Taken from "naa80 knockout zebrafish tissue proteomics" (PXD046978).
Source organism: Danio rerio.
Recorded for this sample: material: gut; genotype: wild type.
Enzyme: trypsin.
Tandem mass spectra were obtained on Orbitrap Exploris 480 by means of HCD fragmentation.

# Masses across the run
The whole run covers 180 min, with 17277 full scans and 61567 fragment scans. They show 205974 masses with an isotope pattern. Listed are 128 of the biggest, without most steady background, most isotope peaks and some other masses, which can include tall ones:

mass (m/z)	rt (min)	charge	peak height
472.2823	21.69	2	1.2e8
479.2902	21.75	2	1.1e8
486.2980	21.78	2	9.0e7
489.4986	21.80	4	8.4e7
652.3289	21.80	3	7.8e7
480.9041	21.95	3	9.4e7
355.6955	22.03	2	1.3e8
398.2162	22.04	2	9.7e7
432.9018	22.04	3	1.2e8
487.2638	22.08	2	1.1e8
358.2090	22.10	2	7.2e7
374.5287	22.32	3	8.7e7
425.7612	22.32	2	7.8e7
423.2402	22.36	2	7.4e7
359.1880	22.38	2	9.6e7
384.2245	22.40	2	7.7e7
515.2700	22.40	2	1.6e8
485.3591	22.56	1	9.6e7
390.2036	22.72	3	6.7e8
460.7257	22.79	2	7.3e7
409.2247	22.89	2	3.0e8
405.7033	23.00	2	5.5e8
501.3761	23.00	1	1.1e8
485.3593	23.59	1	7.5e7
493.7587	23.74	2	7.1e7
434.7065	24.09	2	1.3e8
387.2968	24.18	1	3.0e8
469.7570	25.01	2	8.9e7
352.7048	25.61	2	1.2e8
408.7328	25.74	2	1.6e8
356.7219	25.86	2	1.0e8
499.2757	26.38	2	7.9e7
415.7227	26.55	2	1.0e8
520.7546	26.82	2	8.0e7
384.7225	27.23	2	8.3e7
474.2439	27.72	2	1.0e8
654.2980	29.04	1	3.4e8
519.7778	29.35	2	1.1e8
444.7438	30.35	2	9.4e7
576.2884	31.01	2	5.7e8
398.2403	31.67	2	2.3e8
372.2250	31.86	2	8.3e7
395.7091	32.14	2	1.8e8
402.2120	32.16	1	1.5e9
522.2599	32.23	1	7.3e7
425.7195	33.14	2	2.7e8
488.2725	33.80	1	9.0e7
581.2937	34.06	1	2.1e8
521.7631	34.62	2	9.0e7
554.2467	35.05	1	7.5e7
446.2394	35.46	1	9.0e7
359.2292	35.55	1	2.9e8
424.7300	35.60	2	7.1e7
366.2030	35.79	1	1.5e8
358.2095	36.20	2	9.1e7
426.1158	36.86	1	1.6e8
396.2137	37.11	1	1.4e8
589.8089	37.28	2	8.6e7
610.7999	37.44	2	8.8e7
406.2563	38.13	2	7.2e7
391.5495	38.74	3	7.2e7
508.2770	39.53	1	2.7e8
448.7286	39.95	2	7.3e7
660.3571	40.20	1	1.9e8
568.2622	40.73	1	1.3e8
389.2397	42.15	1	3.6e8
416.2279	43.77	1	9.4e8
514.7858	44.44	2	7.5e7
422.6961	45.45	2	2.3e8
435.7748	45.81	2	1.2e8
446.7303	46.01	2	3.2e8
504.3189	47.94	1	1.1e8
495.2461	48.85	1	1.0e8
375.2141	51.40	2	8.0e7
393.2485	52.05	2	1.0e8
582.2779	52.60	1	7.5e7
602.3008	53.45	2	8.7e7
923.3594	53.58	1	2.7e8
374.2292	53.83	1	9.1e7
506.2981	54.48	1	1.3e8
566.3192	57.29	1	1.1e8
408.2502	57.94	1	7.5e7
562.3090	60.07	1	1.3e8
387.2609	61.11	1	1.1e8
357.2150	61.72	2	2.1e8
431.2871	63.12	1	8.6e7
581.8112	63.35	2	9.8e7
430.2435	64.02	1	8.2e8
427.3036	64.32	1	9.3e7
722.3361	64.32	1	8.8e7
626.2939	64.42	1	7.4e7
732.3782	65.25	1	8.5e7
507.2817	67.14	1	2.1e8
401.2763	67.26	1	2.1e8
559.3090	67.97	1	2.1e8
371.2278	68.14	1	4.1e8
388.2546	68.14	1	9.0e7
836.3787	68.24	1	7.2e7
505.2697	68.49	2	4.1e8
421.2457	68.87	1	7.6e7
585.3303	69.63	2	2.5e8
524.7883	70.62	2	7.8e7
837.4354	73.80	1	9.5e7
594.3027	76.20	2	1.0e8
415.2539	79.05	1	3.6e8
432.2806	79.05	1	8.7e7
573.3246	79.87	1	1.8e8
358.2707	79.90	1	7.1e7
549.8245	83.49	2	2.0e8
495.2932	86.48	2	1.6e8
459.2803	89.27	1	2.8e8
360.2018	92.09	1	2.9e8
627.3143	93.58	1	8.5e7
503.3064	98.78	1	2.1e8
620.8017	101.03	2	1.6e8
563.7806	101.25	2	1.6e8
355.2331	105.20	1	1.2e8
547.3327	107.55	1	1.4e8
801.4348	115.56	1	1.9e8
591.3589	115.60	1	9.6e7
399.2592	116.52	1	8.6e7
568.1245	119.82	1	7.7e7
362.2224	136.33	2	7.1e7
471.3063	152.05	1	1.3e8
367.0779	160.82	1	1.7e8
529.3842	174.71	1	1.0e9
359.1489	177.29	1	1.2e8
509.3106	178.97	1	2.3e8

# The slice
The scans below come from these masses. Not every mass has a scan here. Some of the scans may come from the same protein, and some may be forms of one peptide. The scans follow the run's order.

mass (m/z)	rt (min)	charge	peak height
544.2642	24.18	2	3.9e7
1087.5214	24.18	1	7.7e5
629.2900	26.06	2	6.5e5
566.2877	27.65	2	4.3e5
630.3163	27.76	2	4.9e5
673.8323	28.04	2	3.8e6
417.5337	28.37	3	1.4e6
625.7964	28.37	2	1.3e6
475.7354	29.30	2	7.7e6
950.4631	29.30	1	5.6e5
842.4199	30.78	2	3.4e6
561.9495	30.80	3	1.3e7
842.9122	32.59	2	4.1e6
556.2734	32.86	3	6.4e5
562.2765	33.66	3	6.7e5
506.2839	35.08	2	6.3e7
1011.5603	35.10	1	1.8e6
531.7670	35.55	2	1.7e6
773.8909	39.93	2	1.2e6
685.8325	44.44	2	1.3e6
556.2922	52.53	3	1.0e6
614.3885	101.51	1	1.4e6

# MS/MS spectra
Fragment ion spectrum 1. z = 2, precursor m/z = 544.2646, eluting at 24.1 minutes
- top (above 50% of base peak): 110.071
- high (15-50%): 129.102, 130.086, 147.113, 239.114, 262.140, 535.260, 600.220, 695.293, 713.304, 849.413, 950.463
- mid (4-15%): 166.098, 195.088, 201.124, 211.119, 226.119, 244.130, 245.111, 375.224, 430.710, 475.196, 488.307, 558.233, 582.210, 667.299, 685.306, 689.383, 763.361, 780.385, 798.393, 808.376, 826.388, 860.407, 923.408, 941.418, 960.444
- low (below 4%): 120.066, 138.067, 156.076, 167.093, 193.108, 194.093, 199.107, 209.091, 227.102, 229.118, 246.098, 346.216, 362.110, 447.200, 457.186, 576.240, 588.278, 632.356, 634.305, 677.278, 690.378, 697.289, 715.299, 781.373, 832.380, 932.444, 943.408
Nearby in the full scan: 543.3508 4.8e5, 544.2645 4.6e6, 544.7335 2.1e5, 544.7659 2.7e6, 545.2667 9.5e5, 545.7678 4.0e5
Top hit: HTC(+57.02)GGSLIDK
Confidence: very high
Next best: none in contention
Source protein: pancreatic elastase II (ela2l, Q7SZ51)
What each peak is: imm H (110.07), y_1-H2O (129.10), y_1-NH3 (130.09), y_1 (147.11), int SL (201.12), a_2 (211.12), int ID (229.12), b_2 (239.11), y_2-H2O (244.13), y_2-NH3 (245.11), y_2 (262.14), y_3 (375.22), y_4 (488.31), precursor-H2O^2+ (535.26), b_6-H2O (582.21), b_6 (600.22), y_6 (632.36), a_7 (685.31), y_7 (689.38), b_7-H2O (695.29), b_7 (713.30), a_8 (798.39), b_8-H2O (808.38), b_8 (826.39), y_8-NH3 (832.38), y_8 (849.41), b_9-H2O (923.41), y_9-H2O (932.44), b_9 (941.42), y_9 (950.46)

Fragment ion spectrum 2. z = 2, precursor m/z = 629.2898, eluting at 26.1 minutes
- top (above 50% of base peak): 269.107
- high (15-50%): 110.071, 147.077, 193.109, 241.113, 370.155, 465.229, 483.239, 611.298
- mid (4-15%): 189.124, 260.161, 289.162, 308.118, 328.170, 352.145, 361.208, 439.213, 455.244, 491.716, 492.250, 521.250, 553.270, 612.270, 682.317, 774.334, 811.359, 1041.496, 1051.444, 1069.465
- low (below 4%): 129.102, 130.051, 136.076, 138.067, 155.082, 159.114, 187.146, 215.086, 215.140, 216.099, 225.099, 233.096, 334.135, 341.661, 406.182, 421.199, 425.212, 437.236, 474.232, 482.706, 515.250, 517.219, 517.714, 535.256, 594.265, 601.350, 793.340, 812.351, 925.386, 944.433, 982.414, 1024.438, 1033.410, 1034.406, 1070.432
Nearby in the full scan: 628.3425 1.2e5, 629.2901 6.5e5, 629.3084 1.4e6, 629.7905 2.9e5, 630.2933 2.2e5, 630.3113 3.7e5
Top hit: HSLSQEENGSVA
Confidence: very high
Next best: none in contention
Source protein: pancreatic elastase II (ela2l, Q7SZ51)
What each peak is: imm H (110.07), y_2 (189.12), b_2 (225.10), b_6^2+ (341.66), b_7^2+ (406.18), b_4 (425.21), b_9-H2O^2+ (482.71), b_9^2+ (491.72), b_5-H2O (535.26), b_5 (553.27), b_6 (682.32), b_7-H2O (793.34), b_7 (811.36), b_8 (925.39), b_9 (982.41), b_10-H2O (1051.44), b_10 (1069.47)

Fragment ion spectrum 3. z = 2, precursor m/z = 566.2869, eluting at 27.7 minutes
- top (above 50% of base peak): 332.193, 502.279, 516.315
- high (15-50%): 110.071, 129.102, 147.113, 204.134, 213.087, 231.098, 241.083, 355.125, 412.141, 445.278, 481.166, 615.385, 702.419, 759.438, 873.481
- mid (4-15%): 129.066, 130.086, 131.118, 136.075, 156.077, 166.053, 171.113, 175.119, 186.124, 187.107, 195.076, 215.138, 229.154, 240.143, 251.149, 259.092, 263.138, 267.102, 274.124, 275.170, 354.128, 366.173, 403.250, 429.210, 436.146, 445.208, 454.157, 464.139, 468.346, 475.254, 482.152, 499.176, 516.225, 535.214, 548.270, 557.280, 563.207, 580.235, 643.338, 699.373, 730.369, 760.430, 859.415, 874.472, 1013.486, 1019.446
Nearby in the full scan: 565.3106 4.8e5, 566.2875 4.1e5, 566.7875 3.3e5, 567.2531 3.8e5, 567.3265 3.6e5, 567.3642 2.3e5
Top hit: EENGSVAIGAGK
Confidence: very high
Next best: none in contention
Source protein: pancreatic elastase II (ela2l, Q7SZ51)
What each peak is: int GA (129.07), y_1-H2O (129.10), y_1-NH3 (130.09), y_1 (147.11), int VA (171.11), y_2-H2O (186.12), y_2-NH3 (187.11), y_2 (204.13), a_2 (231.10), b_2-H2O (241.08), b_2 (259.09), y_3 (275.17), y_4 (332.19), b_3-H2O (355.13), y_5 (445.28), b_5-H2O (499.18), y_6 (516.32), precursor-H2O^2+ (557.28), y_7 (615.39), y_8 (702.42), y_9 (759.44), y_10 (873.48)

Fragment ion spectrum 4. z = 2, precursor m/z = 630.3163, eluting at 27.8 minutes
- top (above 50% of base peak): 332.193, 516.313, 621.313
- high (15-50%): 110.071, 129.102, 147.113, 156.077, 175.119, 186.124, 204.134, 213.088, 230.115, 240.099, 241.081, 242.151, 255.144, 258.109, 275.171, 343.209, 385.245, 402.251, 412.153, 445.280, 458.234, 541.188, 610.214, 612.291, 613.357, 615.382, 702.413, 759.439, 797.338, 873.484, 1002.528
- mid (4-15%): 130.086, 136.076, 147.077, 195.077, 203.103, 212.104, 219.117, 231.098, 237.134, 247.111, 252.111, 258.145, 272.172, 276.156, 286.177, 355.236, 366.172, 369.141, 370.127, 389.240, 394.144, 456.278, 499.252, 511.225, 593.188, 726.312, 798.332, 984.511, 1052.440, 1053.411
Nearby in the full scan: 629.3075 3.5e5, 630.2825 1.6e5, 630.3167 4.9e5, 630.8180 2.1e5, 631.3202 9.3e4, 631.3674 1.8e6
Compared with scan 3, the neutral mass is about 128.06 Da heavier. Recurring here: scan 3's y_3, y_4, y_5, y_6, y_7, y_8, y_9 and y_10.
Top hit: QEENGSVAIGAGK
Confidence: very high
Next best: none in contention
Source protein: pancreatic elastase II (ela2l, Q7SZ51)
What each peak is: y_1-H2O (129.10), y_1-NH3 (130.09), y_1 (147.11), y_2-H2O (186.12), y_2 (204.13), a_2 (230.12), b_2-H2O (240.10), b_2-NH3 (241.08), int AIG (242.15), b_2 (258.11), y_3-NH3 (258.15), y_3 (275.17), y_4 (332.19), b_3-H2O (369.14), b_3-NH3 (370.13), y_5 (445.28), y_6 (516.31), b_5-NH3 (541.19), y_7 (615.38), precursor-H2O^2+ (621.31), y_8 (702.41), b_7-H2O (726.31), y_9 (759.44), b_8-H2O (797.34), b_8-NH3 (798.33), y_10 (873.48), y_11-H2O (984.51), y_11 (1002.53)

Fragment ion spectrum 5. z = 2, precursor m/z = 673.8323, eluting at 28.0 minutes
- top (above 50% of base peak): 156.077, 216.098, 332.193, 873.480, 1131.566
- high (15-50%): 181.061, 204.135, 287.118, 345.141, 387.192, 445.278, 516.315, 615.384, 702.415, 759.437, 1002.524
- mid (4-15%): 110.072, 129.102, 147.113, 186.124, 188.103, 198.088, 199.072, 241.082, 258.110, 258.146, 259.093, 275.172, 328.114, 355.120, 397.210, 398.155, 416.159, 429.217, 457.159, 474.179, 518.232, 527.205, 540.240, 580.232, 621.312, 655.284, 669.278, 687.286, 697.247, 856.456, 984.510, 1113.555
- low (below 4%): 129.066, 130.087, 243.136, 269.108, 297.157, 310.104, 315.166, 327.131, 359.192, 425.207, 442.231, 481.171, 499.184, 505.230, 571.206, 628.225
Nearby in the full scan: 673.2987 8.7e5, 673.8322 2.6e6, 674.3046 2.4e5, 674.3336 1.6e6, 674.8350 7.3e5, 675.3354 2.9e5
Against scan 4, the neutral mass is about 87.03 Da heavier. The peaks in common include that scan's y_4, y_5, y_6, y_7, y_8, y_9, y_10 and y_11. Shifted by that mass: scan 4's b_2 to 345.14 (b_3 here).
Top hit: SQEENGSVAIGAGK
Confidence: very high
Next best: none in contention
Source protein: pancreatic elastase II (ela2l, Q7SZ51)
What each peak is: int GA (129.07), y_1-H2O (129.10), y_1-NH3 (130.09), y_1 (147.11), y_2-H2O (186.12), a_2 (188.10), b_2-H2O (198.09), b_2-NH3 (199.07), y_2 (204.14), b_2 (216.10), int EE-H2O (241.08), int QE (258.11), y_3-NH3 (258.15), int EE (259.09), y_3 (275.17), y_4-NH3 (315.17), b_3-H2O (327.13), b_3-NH3 (328.11), y_4 (332.19), b_3 (345.14), y_5 (445.28), b_4-NH3 (457.16), b_4 (474.18), y_6 (516.32), y_7 (615.38), y_13-H2O^2+ (621.31), b_6-NH3 (628.23), y_8 (702.42), y_9 (759.44), y_10-NH3 (856.46), y_10 (873.48), y_11-H2O (984.51), y_11 (1002.52), y_12-H2O (1113.56), y_12 (1131.57)

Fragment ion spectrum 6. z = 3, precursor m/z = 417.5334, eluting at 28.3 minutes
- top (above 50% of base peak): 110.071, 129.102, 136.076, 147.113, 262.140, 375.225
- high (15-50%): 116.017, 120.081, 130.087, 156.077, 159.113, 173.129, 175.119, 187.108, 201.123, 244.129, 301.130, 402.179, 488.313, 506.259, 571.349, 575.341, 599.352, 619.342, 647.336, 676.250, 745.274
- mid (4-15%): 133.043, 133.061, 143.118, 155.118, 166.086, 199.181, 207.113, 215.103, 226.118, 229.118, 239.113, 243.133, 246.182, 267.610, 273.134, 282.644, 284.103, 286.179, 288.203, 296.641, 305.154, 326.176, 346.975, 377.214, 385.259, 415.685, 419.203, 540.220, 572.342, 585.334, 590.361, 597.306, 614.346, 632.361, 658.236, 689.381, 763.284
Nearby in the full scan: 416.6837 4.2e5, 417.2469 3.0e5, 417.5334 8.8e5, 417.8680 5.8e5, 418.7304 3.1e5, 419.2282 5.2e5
Compared with scan 1, the neutral mass is about 163.06 Da heavier. The peaks in common include that scan's y_1, y_2, y_3, y_4, y_6 and y_7. Shifted by that mass: that scan's b_2 to 402.18 (b_3 here), b_6 to 763.28 (b_7 here).
Top hit: YHTC(+57.02)GGSLIDK
Confidence: very high
Next best: none in contention
Source protein: pancreatic elastase II (ela2l, Q7SZ51)
What each peak is: imm H (110.07), y_1-H2O (129.10), y_1-NH3 (130.09), imm C(cam) (133.04), imm Y (136.08), y_1 (147.11), int SL-CO (173.13), int SL (201.12), int ID (229.12), int HT (239.11), y_2-H2O (244.13), y_2 (262.14), a_2 (273.13), b_2 (301.13), y_3 (375.23), b_3 (402.18), y_4 (488.31), y_5 (575.34), y_6-H2O (614.35), y_6 (632.36), b_6-H2O (658.24), b_6 (676.25), y_7 (689.38), b_7-H2O (745.27), b_7 (763.28)

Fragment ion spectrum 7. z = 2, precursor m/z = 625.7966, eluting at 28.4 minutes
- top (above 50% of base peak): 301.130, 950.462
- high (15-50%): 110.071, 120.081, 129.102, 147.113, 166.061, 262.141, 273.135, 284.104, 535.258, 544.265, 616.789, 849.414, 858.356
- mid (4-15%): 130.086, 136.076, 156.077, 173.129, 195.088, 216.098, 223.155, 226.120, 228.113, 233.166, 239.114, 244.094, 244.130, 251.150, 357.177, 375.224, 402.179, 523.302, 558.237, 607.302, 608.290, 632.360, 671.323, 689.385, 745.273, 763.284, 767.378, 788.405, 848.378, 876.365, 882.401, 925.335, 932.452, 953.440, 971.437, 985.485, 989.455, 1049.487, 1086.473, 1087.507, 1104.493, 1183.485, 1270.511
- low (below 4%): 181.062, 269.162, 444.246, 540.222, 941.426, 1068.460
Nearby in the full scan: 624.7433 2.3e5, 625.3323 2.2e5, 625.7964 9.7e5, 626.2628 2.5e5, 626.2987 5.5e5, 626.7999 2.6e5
Same neutral mass as scan 6, at another charge and at about the same time. Recurring here: that scan's b_2, b_3, b_7, y_1, y_2, y_3, y_6 and y_7.
Top hit: YHTC(+57.02)GGSLIDK
Confidence: very high
Next best: none in contention
Source protein: pancreatic elastase II (ela2l, Q7SZ51)
What each peak is: imm H (110.07), y_1-H2O (129.10), y_1-NH3 (130.09), imm Y (136.08), y_1 (147.11), int HT (239.11), y_2-H2O (244.13), y_2 (262.14), a_2 (273.14), b_2 (301.13), y_3 (375.22), b_3 (402.18), y_10-H2O^2+ (535.26), y_10^2+ (544.27), precursor-H2O^2+ (616.79), y_6 (632.36), y_7 (689.39), b_7-H2O (745.27), b_7 (763.28), a_8 (848.38), y_8 (849.41), b_8-H2O (858.36), b_8 (876.37), y_9-H2O (932.45), y_9 (950.46), b_9-H2O (971.44), b_9 (989.46), b_10-H2O (1086.47), b_10 (1104.49)

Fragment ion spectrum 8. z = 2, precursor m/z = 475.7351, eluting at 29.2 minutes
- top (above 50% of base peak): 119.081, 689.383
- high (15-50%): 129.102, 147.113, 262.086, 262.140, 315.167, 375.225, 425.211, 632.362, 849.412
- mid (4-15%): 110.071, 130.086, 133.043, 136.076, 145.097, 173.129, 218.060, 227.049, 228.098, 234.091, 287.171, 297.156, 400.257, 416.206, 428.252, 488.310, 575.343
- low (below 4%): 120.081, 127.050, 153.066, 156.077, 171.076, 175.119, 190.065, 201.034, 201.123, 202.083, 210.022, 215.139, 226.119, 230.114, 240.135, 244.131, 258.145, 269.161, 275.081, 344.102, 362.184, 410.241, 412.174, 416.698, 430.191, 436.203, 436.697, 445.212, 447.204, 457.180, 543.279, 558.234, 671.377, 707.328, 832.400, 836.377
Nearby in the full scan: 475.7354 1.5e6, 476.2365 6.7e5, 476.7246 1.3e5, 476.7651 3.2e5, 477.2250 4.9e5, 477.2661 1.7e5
Relative to scan 1, this peptide measures about 137.06 Da lighter. Shared peaks include scan 1's y_1, y_2, y_3, y_4, y_6, y_7 and y_8.
Top hit: TC(+57.02)GGSLIDK
Confidence: very high
Next best: none in contention
Source protein: pancreatic elastase II (ela2l, Q7SZ51)
What each peak is: y_1-H2O (129.10), y_1-NH3 (130.09), imm C(cam) (133.04), y_1 (147.11), int SL-CO (173.13), int C(+57.02)G-CO (190.07), int SL (201.12), int GGS (202.08), int C(+57.02)G (218.06), a_2 (234.09), int GSL-H2O (240.14), y_2-H2O (244.13), int GSL (258.15), b_2 (262.09), y_2 (262.14), int C(+57.02)GG (275.08), int GGSL (315.17), y_3 (375.23), y_8-H2O^2+ (416.21), y_8-NH3^2+ (416.70), y_8^2+ (425.21), y_4 (488.31), b_6-H2O (558.23), y_5 (575.34), y_6 (632.36), y_7-H2O (671.38), y_7 (689.38), y_8 (849.41)

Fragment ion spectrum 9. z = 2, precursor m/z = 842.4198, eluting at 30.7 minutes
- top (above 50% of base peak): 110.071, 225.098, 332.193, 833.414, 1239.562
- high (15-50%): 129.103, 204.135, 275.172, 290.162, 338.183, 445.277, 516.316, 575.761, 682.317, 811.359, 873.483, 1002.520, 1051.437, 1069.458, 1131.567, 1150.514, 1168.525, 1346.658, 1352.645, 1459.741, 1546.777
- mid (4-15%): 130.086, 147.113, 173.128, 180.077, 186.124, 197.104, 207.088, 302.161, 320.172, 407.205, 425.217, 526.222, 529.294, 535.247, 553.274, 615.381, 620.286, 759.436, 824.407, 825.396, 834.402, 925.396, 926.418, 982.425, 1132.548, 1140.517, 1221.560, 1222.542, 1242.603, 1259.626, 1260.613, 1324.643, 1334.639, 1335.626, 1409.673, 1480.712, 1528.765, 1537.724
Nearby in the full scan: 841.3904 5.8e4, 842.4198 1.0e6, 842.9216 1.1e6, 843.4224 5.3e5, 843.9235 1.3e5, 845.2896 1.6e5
Relative to scan 5, the neutral mass is about 337.17 Da heavier. Shared peaks include scan 5's y_4, y_5, y_6, y_7, y_9, y_10, y_11 and y_12. Shifted by that mass: that scan's b_2 to 553.27 (b_5 here), b_3 to 682.32 (b_6 here), b_4 to 811.36 (b_7 here).
Top hit: HSLSQEENGSVAIGAGK
Confidence: very high
Next best: none in contention
Source protein: pancreatic elastase II (ela2l, Q7SZ51)
What each peak is: imm H (110.07), y_1-H2O (129.10), y_1-NH3 (130.09), y_1 (147.11), y_2-H2O (186.12), a_2 (197.10), y_2 (204.14), b_2-H2O (207.09), b_2 (225.10), y_3 (275.17), b_3-H2O (320.17), y_4 (332.19), b_3 (338.18), b_4-H2O (407.21), b_4 (425.22), y_5 (445.28), y_6 (516.32), b_10-H2O^2+ (526.22), b_5 (553.27), b_11-H2O^2+ (575.76), y_7 (615.38), b_12^2+ (620.29), b_6 (682.32), y_9 (759.44), b_7 (811.36), precursor-H2O^2+ (833.41), y_10 (873.48), b_8 (925.40), b_9 (982.43), y_11 (1002.52), b_10-H2O (1051.44), b_10 (1069.46), y_12 (1131.57), b_11-H2O (1150.51), b_11 (1168.53), b_12-H2O (1221.56), b_12-NH3 (1222.54), b_12 (1239.56), y_13-NH3 (1242.60), y_13 (1259.63), b_13-H2O (1334.64), b_13-NH3 (1335.63), y_14 (1346.66), b_13 (1352.65), b_14 (1409.67), y_15 (1459.74), b_15 (1480.71), y_16-H2O (1528.77), b_16 (1537.72), y_16 (1546.78)

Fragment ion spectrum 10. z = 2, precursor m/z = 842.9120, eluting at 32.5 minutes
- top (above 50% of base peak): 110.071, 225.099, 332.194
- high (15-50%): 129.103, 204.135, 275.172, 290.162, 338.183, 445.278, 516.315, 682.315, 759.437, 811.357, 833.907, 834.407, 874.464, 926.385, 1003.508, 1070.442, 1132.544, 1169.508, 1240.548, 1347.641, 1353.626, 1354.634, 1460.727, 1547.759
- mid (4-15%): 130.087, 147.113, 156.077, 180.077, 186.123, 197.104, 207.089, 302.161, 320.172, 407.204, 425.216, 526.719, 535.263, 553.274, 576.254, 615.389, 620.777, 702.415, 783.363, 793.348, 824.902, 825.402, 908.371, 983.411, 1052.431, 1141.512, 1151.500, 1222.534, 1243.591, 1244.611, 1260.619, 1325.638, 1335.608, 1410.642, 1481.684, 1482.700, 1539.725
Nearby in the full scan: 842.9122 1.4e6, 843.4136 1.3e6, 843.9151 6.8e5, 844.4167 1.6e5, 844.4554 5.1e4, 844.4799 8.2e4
Against scan 9, the neutral mass is about 0.98 Da heavier. The peaks in common include that scan's y_1, y_2, y_3, y_4, y_5, y_6, y_7 and y_9. Shifted by that mass: that scan's b_8 to 926.39, b_9 to 983.41, b_10 to 1070.44, b_11 to 1169.51, b_12 to 1240.55.
Top hit: HSLSQEEN(+0.98)GSVAIGAGK
Confidence: very high
Next best: none in contention
Source protein: pancreatic elastase II (ela2l, Q7SZ51)
What each peak is: imm H (110.07), y_1-H2O (129.10), y_1-NH3 (130.09), y_1 (147.11), y_2-H2O (186.12), a_2 (197.10), y_2 (204.14), b_2-H2O (207.09), b_2 (225.10), y_3 (275.17), b_3-H2O (320.17), y_4 (332.19), b_3 (338.18), b_4-H2O (407.20), b_4 (425.22), y_5 (445.28), y_6 (516.32), b_10-H2O^2+ (526.72), b_5-H2O (535.26), b_5 (553.27), b_11-H2O^2+ (576.25), y_7 (615.39), b_12^2+ (620.78), b_6 (682.32), y_8 (702.42), y_9 (759.44), a_7 (783.36), b_7-H2O (793.35), b_7 (811.36), precursor-H2O^2+ (833.91), precursor-NH3^2+ (834.41), y_10 (874.46), b_8-H2O (908.37), b_8 (926.39), b_9 (983.41), y_11 (1003.51), b_10-H2O (1052.43), b_10 (1070.44), y_12 (1132.54), a_11 (1141.51), b_11-H2O (1151.50), b_11 (1169.51), b_12-H2O (1222.53), b_12 (1240.55), y_13-NH3 (1243.59), y_13 (1260.62), a_13 (1325.64), y_14 (1347.64), b_13 (1353.63), b_13 isotope (1354.63), b_14 (1410.64), y_15 (1460.73), b_15 (1481.68), b_15 isotope (1482.70), y_16 (1547.76)

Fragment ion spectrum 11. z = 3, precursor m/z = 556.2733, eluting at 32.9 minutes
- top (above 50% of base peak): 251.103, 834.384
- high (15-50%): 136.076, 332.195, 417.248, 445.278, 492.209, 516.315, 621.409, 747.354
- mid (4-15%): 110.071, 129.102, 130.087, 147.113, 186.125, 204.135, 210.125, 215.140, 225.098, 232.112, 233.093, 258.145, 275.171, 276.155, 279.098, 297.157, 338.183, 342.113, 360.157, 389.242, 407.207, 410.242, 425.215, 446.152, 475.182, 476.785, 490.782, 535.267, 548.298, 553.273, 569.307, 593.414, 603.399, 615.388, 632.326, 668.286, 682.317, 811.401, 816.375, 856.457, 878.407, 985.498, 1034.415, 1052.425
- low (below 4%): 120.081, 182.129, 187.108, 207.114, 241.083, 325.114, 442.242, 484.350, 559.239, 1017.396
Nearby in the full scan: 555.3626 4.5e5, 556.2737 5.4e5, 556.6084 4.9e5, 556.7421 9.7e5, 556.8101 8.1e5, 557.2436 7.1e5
Against scan 9, this peptide measures about 17.03 Da lighter. The peaks in common include that scan's b_6, y_1, y_2, y_3, y_4, y_5, y_6 and y_7. Moved by the same mass: scan 9's b_10 to 1052.43, y_10 to 856.46, y_11 to 985.50.
Top hit: HSLSQEEN(-17.03)GSVAIGAGK
Confidence: moderate
Next best: none in contention
Source protein: pancreatic elastase II (ela2l, Q7SZ51), if the peptide is right
What each peak is: imm H (110.07), y_1-H2O (129.10), y_1-NH3 (130.09), y_1 (147.11), y_2-H2O (186.13), y_2-NH3 (187.11), y_2 (204.14), b_2 (225.10), y_3-NH3 (258.15), y_3 (275.17), y_4 (332.20), b_3 (338.18), b_4-H2O (407.21), b_4 (425.22), y_5 (445.28), y_6 (516.32), b_5-H2O (535.27), b_5 (553.27), y_7 (615.39), b_6 (682.32), y_10 (856.46), y_11 (985.50), b_10-H2O (1034.42), b_10 (1052.43)

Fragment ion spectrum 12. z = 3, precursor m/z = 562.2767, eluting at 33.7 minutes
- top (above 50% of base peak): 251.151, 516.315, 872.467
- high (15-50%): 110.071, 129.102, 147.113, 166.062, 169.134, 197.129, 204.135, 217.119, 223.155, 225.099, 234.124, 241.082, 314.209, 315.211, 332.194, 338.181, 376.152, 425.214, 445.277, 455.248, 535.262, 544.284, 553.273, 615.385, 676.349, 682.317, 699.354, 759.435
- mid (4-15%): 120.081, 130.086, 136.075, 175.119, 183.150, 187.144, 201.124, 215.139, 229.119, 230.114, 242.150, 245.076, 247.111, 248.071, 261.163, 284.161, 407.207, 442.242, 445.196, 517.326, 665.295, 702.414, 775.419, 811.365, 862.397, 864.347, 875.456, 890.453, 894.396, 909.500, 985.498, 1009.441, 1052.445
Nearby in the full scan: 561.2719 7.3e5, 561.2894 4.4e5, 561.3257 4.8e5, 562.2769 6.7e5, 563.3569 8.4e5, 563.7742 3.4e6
The same neutral mass as scan 10, at another charge. The peaks in common include scan 10's y_1, y_2, y_4, y_5, y_6, y_7, y_8 and y_9.
Top hit: HSLSQEEN(+0.98)GSVAIGAGK
Confidence: very high
Next best: none in contention
Source protein: pancreatic elastase II (ela2l, Q7SZ51)
What each peak is: imm H (110.07), y_1-H2O (129.10), y_1-NH3 (130.09), y_1 (147.11), y_2 (204.14), b_2 (225.10), int AIG (242.15), y_4 (332.19), b_3 (338.18), b_4-H2O (407.21), b_4 (425.21), y_5 (445.28), y_6 (516.32), b_5-H2O (535.26), b_5 (553.27), y_7 (615.39), b_6-NH3 (665.30), b_6 (682.32), y_8 (702.41), y_9 (759.44), b_7 (811.37), y_11-H2O (985.50)

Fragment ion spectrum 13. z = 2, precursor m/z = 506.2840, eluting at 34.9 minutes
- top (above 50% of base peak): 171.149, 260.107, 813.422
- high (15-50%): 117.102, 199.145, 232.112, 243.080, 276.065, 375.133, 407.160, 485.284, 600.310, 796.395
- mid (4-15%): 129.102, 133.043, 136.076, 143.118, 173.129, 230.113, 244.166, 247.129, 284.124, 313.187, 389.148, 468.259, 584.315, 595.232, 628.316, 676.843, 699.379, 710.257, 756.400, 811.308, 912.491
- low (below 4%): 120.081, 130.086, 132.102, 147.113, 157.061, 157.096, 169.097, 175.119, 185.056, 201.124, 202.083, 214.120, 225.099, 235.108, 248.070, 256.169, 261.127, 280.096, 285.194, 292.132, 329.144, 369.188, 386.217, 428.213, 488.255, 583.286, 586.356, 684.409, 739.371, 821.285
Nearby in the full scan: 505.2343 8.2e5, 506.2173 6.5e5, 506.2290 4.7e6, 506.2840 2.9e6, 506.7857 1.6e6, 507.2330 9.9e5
Top hit: VVGGVDVRPN
Confidence: very high
Next best: none in contention
Source protein: pancreatic elastase II (ela2l, Q7SZ51)
What each peak is: int VG-CO (129.10), int VG (157.10), a_2 (171.15), b_2 (199.15), int VGG (214.12), y_2 (230.11), b_3 (256.17), a_4 (285.19), b_4 (313.19), int GGVD (329.14), y_3-NH3 (369.19), y_3 (386.22), y_4-NH3 (468.26), y_4 (485.28), y_5-NH3 (583.29), y_5 (600.31), y_6 (699.38), y_7-NH3 (739.37), y_7 (756.40), y_8-NH3 (796.40), y_8 (813.42), y_9 (912.49)

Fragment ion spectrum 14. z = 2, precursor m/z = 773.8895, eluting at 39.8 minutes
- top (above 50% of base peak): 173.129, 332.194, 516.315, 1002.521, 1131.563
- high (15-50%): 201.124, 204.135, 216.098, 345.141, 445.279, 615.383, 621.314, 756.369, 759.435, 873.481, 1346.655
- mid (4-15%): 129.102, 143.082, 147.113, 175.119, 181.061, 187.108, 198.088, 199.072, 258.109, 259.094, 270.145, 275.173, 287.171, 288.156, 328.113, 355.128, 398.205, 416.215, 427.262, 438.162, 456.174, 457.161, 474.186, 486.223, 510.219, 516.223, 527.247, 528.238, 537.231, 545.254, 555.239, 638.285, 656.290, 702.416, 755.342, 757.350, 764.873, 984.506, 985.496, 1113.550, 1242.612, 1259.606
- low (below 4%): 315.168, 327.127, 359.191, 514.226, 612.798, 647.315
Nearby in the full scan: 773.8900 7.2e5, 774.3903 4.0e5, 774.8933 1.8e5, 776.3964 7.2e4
Relative to scan 9, this peptide measures about 137.06 Da lighter. Recurring here: scan 9's y_5, y_6, y_7, y_9, y_10, y_11, y_12 and y_14. Moved by the same mass: scan 9's b_3 to 201.12 (b_2 here), b_4 to 288.16 (b_3 here), b_5 to 416.22 (b_4 here), b_6 to 545.25 (b_5 here).
Top hit: SLSQEENGSVAIGAGK
Confidence: very high
Next best: none in contention
Source protein: pancreatic elastase II (ela2l, Q7SZ51)
What each peak is: y_1-H2O (129.10), y_1 (147.11), a_2 (173.13), y_2-NH3 (187.11), int SQ-H2O (198.09), b_2 (201.12), y_2 (204.14), int SQ (216.10), int QE (258.11), int EE (259.09), b_3-H2O (270.15), y_3 (275.17), b_3 (288.16), y_4-NH3 (315.17), y_4 (332.19), int SQE (345.14), b_4-H2O (398.21), b_4 (416.22), y_5 (445.28), int SQEE (474.19), y_6 (516.32), b_5-H2O (527.25), b_5 (545.25), y_7 (615.38), y_13-H2O^2+ (621.31), b_6-H2O (656.29), y_8 (702.42), y_9 (759.44), y_10 (873.48), y_11-H2O (984.51), y_11-NH3 (985.50), y_11 (1002.52), y_12-H2O (1113.55), y_12 (1131.56), y_14 (1346.66)

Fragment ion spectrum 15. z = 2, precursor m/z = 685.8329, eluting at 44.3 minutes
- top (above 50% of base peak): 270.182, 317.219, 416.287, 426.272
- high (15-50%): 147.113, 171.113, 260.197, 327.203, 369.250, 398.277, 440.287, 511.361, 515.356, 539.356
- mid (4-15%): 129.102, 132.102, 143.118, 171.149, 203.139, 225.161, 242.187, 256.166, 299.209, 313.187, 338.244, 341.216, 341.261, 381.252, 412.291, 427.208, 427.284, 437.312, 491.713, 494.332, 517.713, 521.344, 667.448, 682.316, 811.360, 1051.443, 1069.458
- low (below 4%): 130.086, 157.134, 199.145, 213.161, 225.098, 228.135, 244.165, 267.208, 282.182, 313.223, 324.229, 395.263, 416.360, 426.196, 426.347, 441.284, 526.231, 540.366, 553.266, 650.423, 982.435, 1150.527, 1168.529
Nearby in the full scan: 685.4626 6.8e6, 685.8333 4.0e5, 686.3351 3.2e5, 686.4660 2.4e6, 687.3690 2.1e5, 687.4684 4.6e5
Relative to scan 2, the neutral mass is about 113.09 Da heavier. Shared peaks include scan 2's b_2, b_5, b_6, b_7, b_9, b_9^2+ and b_10.
Top hit: HSLSQEENGSVAI
Confidence: high
Next best: none in contention
Source protein: pancreatic elastase II (ela2l, Q7SZ51)
What each peak is: y_1 (132.10), y_2 (203.14), b_2 (225.10), b_9^2+ (491.71), b_10-H2O^2+ (526.23), b_5 (553.27), b_6 (682.32), b_7 (811.36), b_9 (982.44), b_10-H2O (1051.44), b_10 (1069.46), b_11-H2O (1150.53), b_11 (1168.53)

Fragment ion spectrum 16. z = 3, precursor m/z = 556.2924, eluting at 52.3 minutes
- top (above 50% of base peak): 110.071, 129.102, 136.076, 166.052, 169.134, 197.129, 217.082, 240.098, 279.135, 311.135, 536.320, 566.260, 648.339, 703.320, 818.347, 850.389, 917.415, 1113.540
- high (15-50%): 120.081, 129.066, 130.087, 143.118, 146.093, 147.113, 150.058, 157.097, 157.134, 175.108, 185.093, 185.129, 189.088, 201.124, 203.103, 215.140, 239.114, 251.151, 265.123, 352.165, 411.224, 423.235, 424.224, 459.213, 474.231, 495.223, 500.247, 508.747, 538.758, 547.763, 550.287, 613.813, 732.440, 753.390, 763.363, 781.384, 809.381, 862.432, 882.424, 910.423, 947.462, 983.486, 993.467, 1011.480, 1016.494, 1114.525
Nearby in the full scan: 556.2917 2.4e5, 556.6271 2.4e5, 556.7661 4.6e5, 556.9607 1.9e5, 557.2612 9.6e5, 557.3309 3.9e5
Top hit: QQALLPVVDHATC(+57.02)SK
Confidence: very high
Next best: none in contention
Source protein: pancreatic elastase II (ela2l, Q7SZ51)
What each peak is: imm H (110.07), y_1-H2O (129.10), y_1-NH3 (130.09), y_1 (147.11), int AL-CO (157.13), int PV-CO (169.13), int AL (185.13), int PV (197.13), b_2-H2O (239.11), b_2-NH3 (240.10), b_3-NH3 (311.14), y_6^2+ (352.17), int PVVD (411.22), b_4-H2O (423.24), b_4-NH3 (424.22), y_8^2+ (459.21), y_4 (495.22), y_9^2+ (508.75), b_5-H2O (536.32), precursor-H2O^3+ (550.29), y_5 (566.26), y_11^2+ (613.81), y_6 (703.32), b_7-H2O (732.44), y_7 (818.35), y_8 (917.42), y_9 (1016.49), y_10 (1113.54)

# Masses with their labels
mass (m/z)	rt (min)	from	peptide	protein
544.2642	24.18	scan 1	HTC(+57.02)GGSLIDK	ela2l
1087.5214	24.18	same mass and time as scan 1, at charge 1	HTC(+57.02)GGSLIDK	ela2l
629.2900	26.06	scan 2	HSLSQEENGSVA	ela2l
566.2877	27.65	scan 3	EENGSVAIGAGK	ela2l
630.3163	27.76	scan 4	QEENGSVAIGAGK	ela2l
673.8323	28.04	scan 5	SQEENGSVAIGAGK	ela2l
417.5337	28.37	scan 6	YHTC(+57.02)GGSLIDK	ela2l
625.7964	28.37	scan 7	YHTC(+57.02)GGSLIDK	ela2l
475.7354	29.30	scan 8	TC(+57.02)GGSLIDK	ela2l
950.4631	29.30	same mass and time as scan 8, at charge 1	TC(+57.02)GGSLIDK	ela2l
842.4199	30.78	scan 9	HSLSQEENGSVAIGAGK	ela2l
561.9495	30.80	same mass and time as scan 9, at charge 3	HSLSQEENGSVAIGAGK	ela2l
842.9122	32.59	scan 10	HSLSQEEN(+0.98)GSVAIGAGK	ela2l
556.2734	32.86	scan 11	HSLSQEEN(-17.03)GSVAIGAGK (uncertain)	ela2l, if the peptide is right
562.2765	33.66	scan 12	HSLSQEEN(+0.98)GSVAIGAGK	ela2l
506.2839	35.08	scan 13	VVGGVDVRPN	ela2l
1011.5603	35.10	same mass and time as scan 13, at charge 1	VVGGVDVRPN	ela2l
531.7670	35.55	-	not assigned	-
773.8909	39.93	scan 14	SLSQEENGSVAIGAGK	ela2l
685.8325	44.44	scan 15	HSLSQEENGSVAI	ela2l
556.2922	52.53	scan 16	QQALLPVVDHATC(+57.02)SK	ela2l
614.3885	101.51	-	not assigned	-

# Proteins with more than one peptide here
- Scans 1, 2, 3, 4, 5, 6, 7, 8, 9, 10, 12, 13, 14, 15 and 16: 12 peptides of pancreatic elastase II (ela2l, Q7SZ51). These scans cover residues 29-38, 55-65, 88-104 and 172-186 of its 267 residues. Scan 11 may belong here too.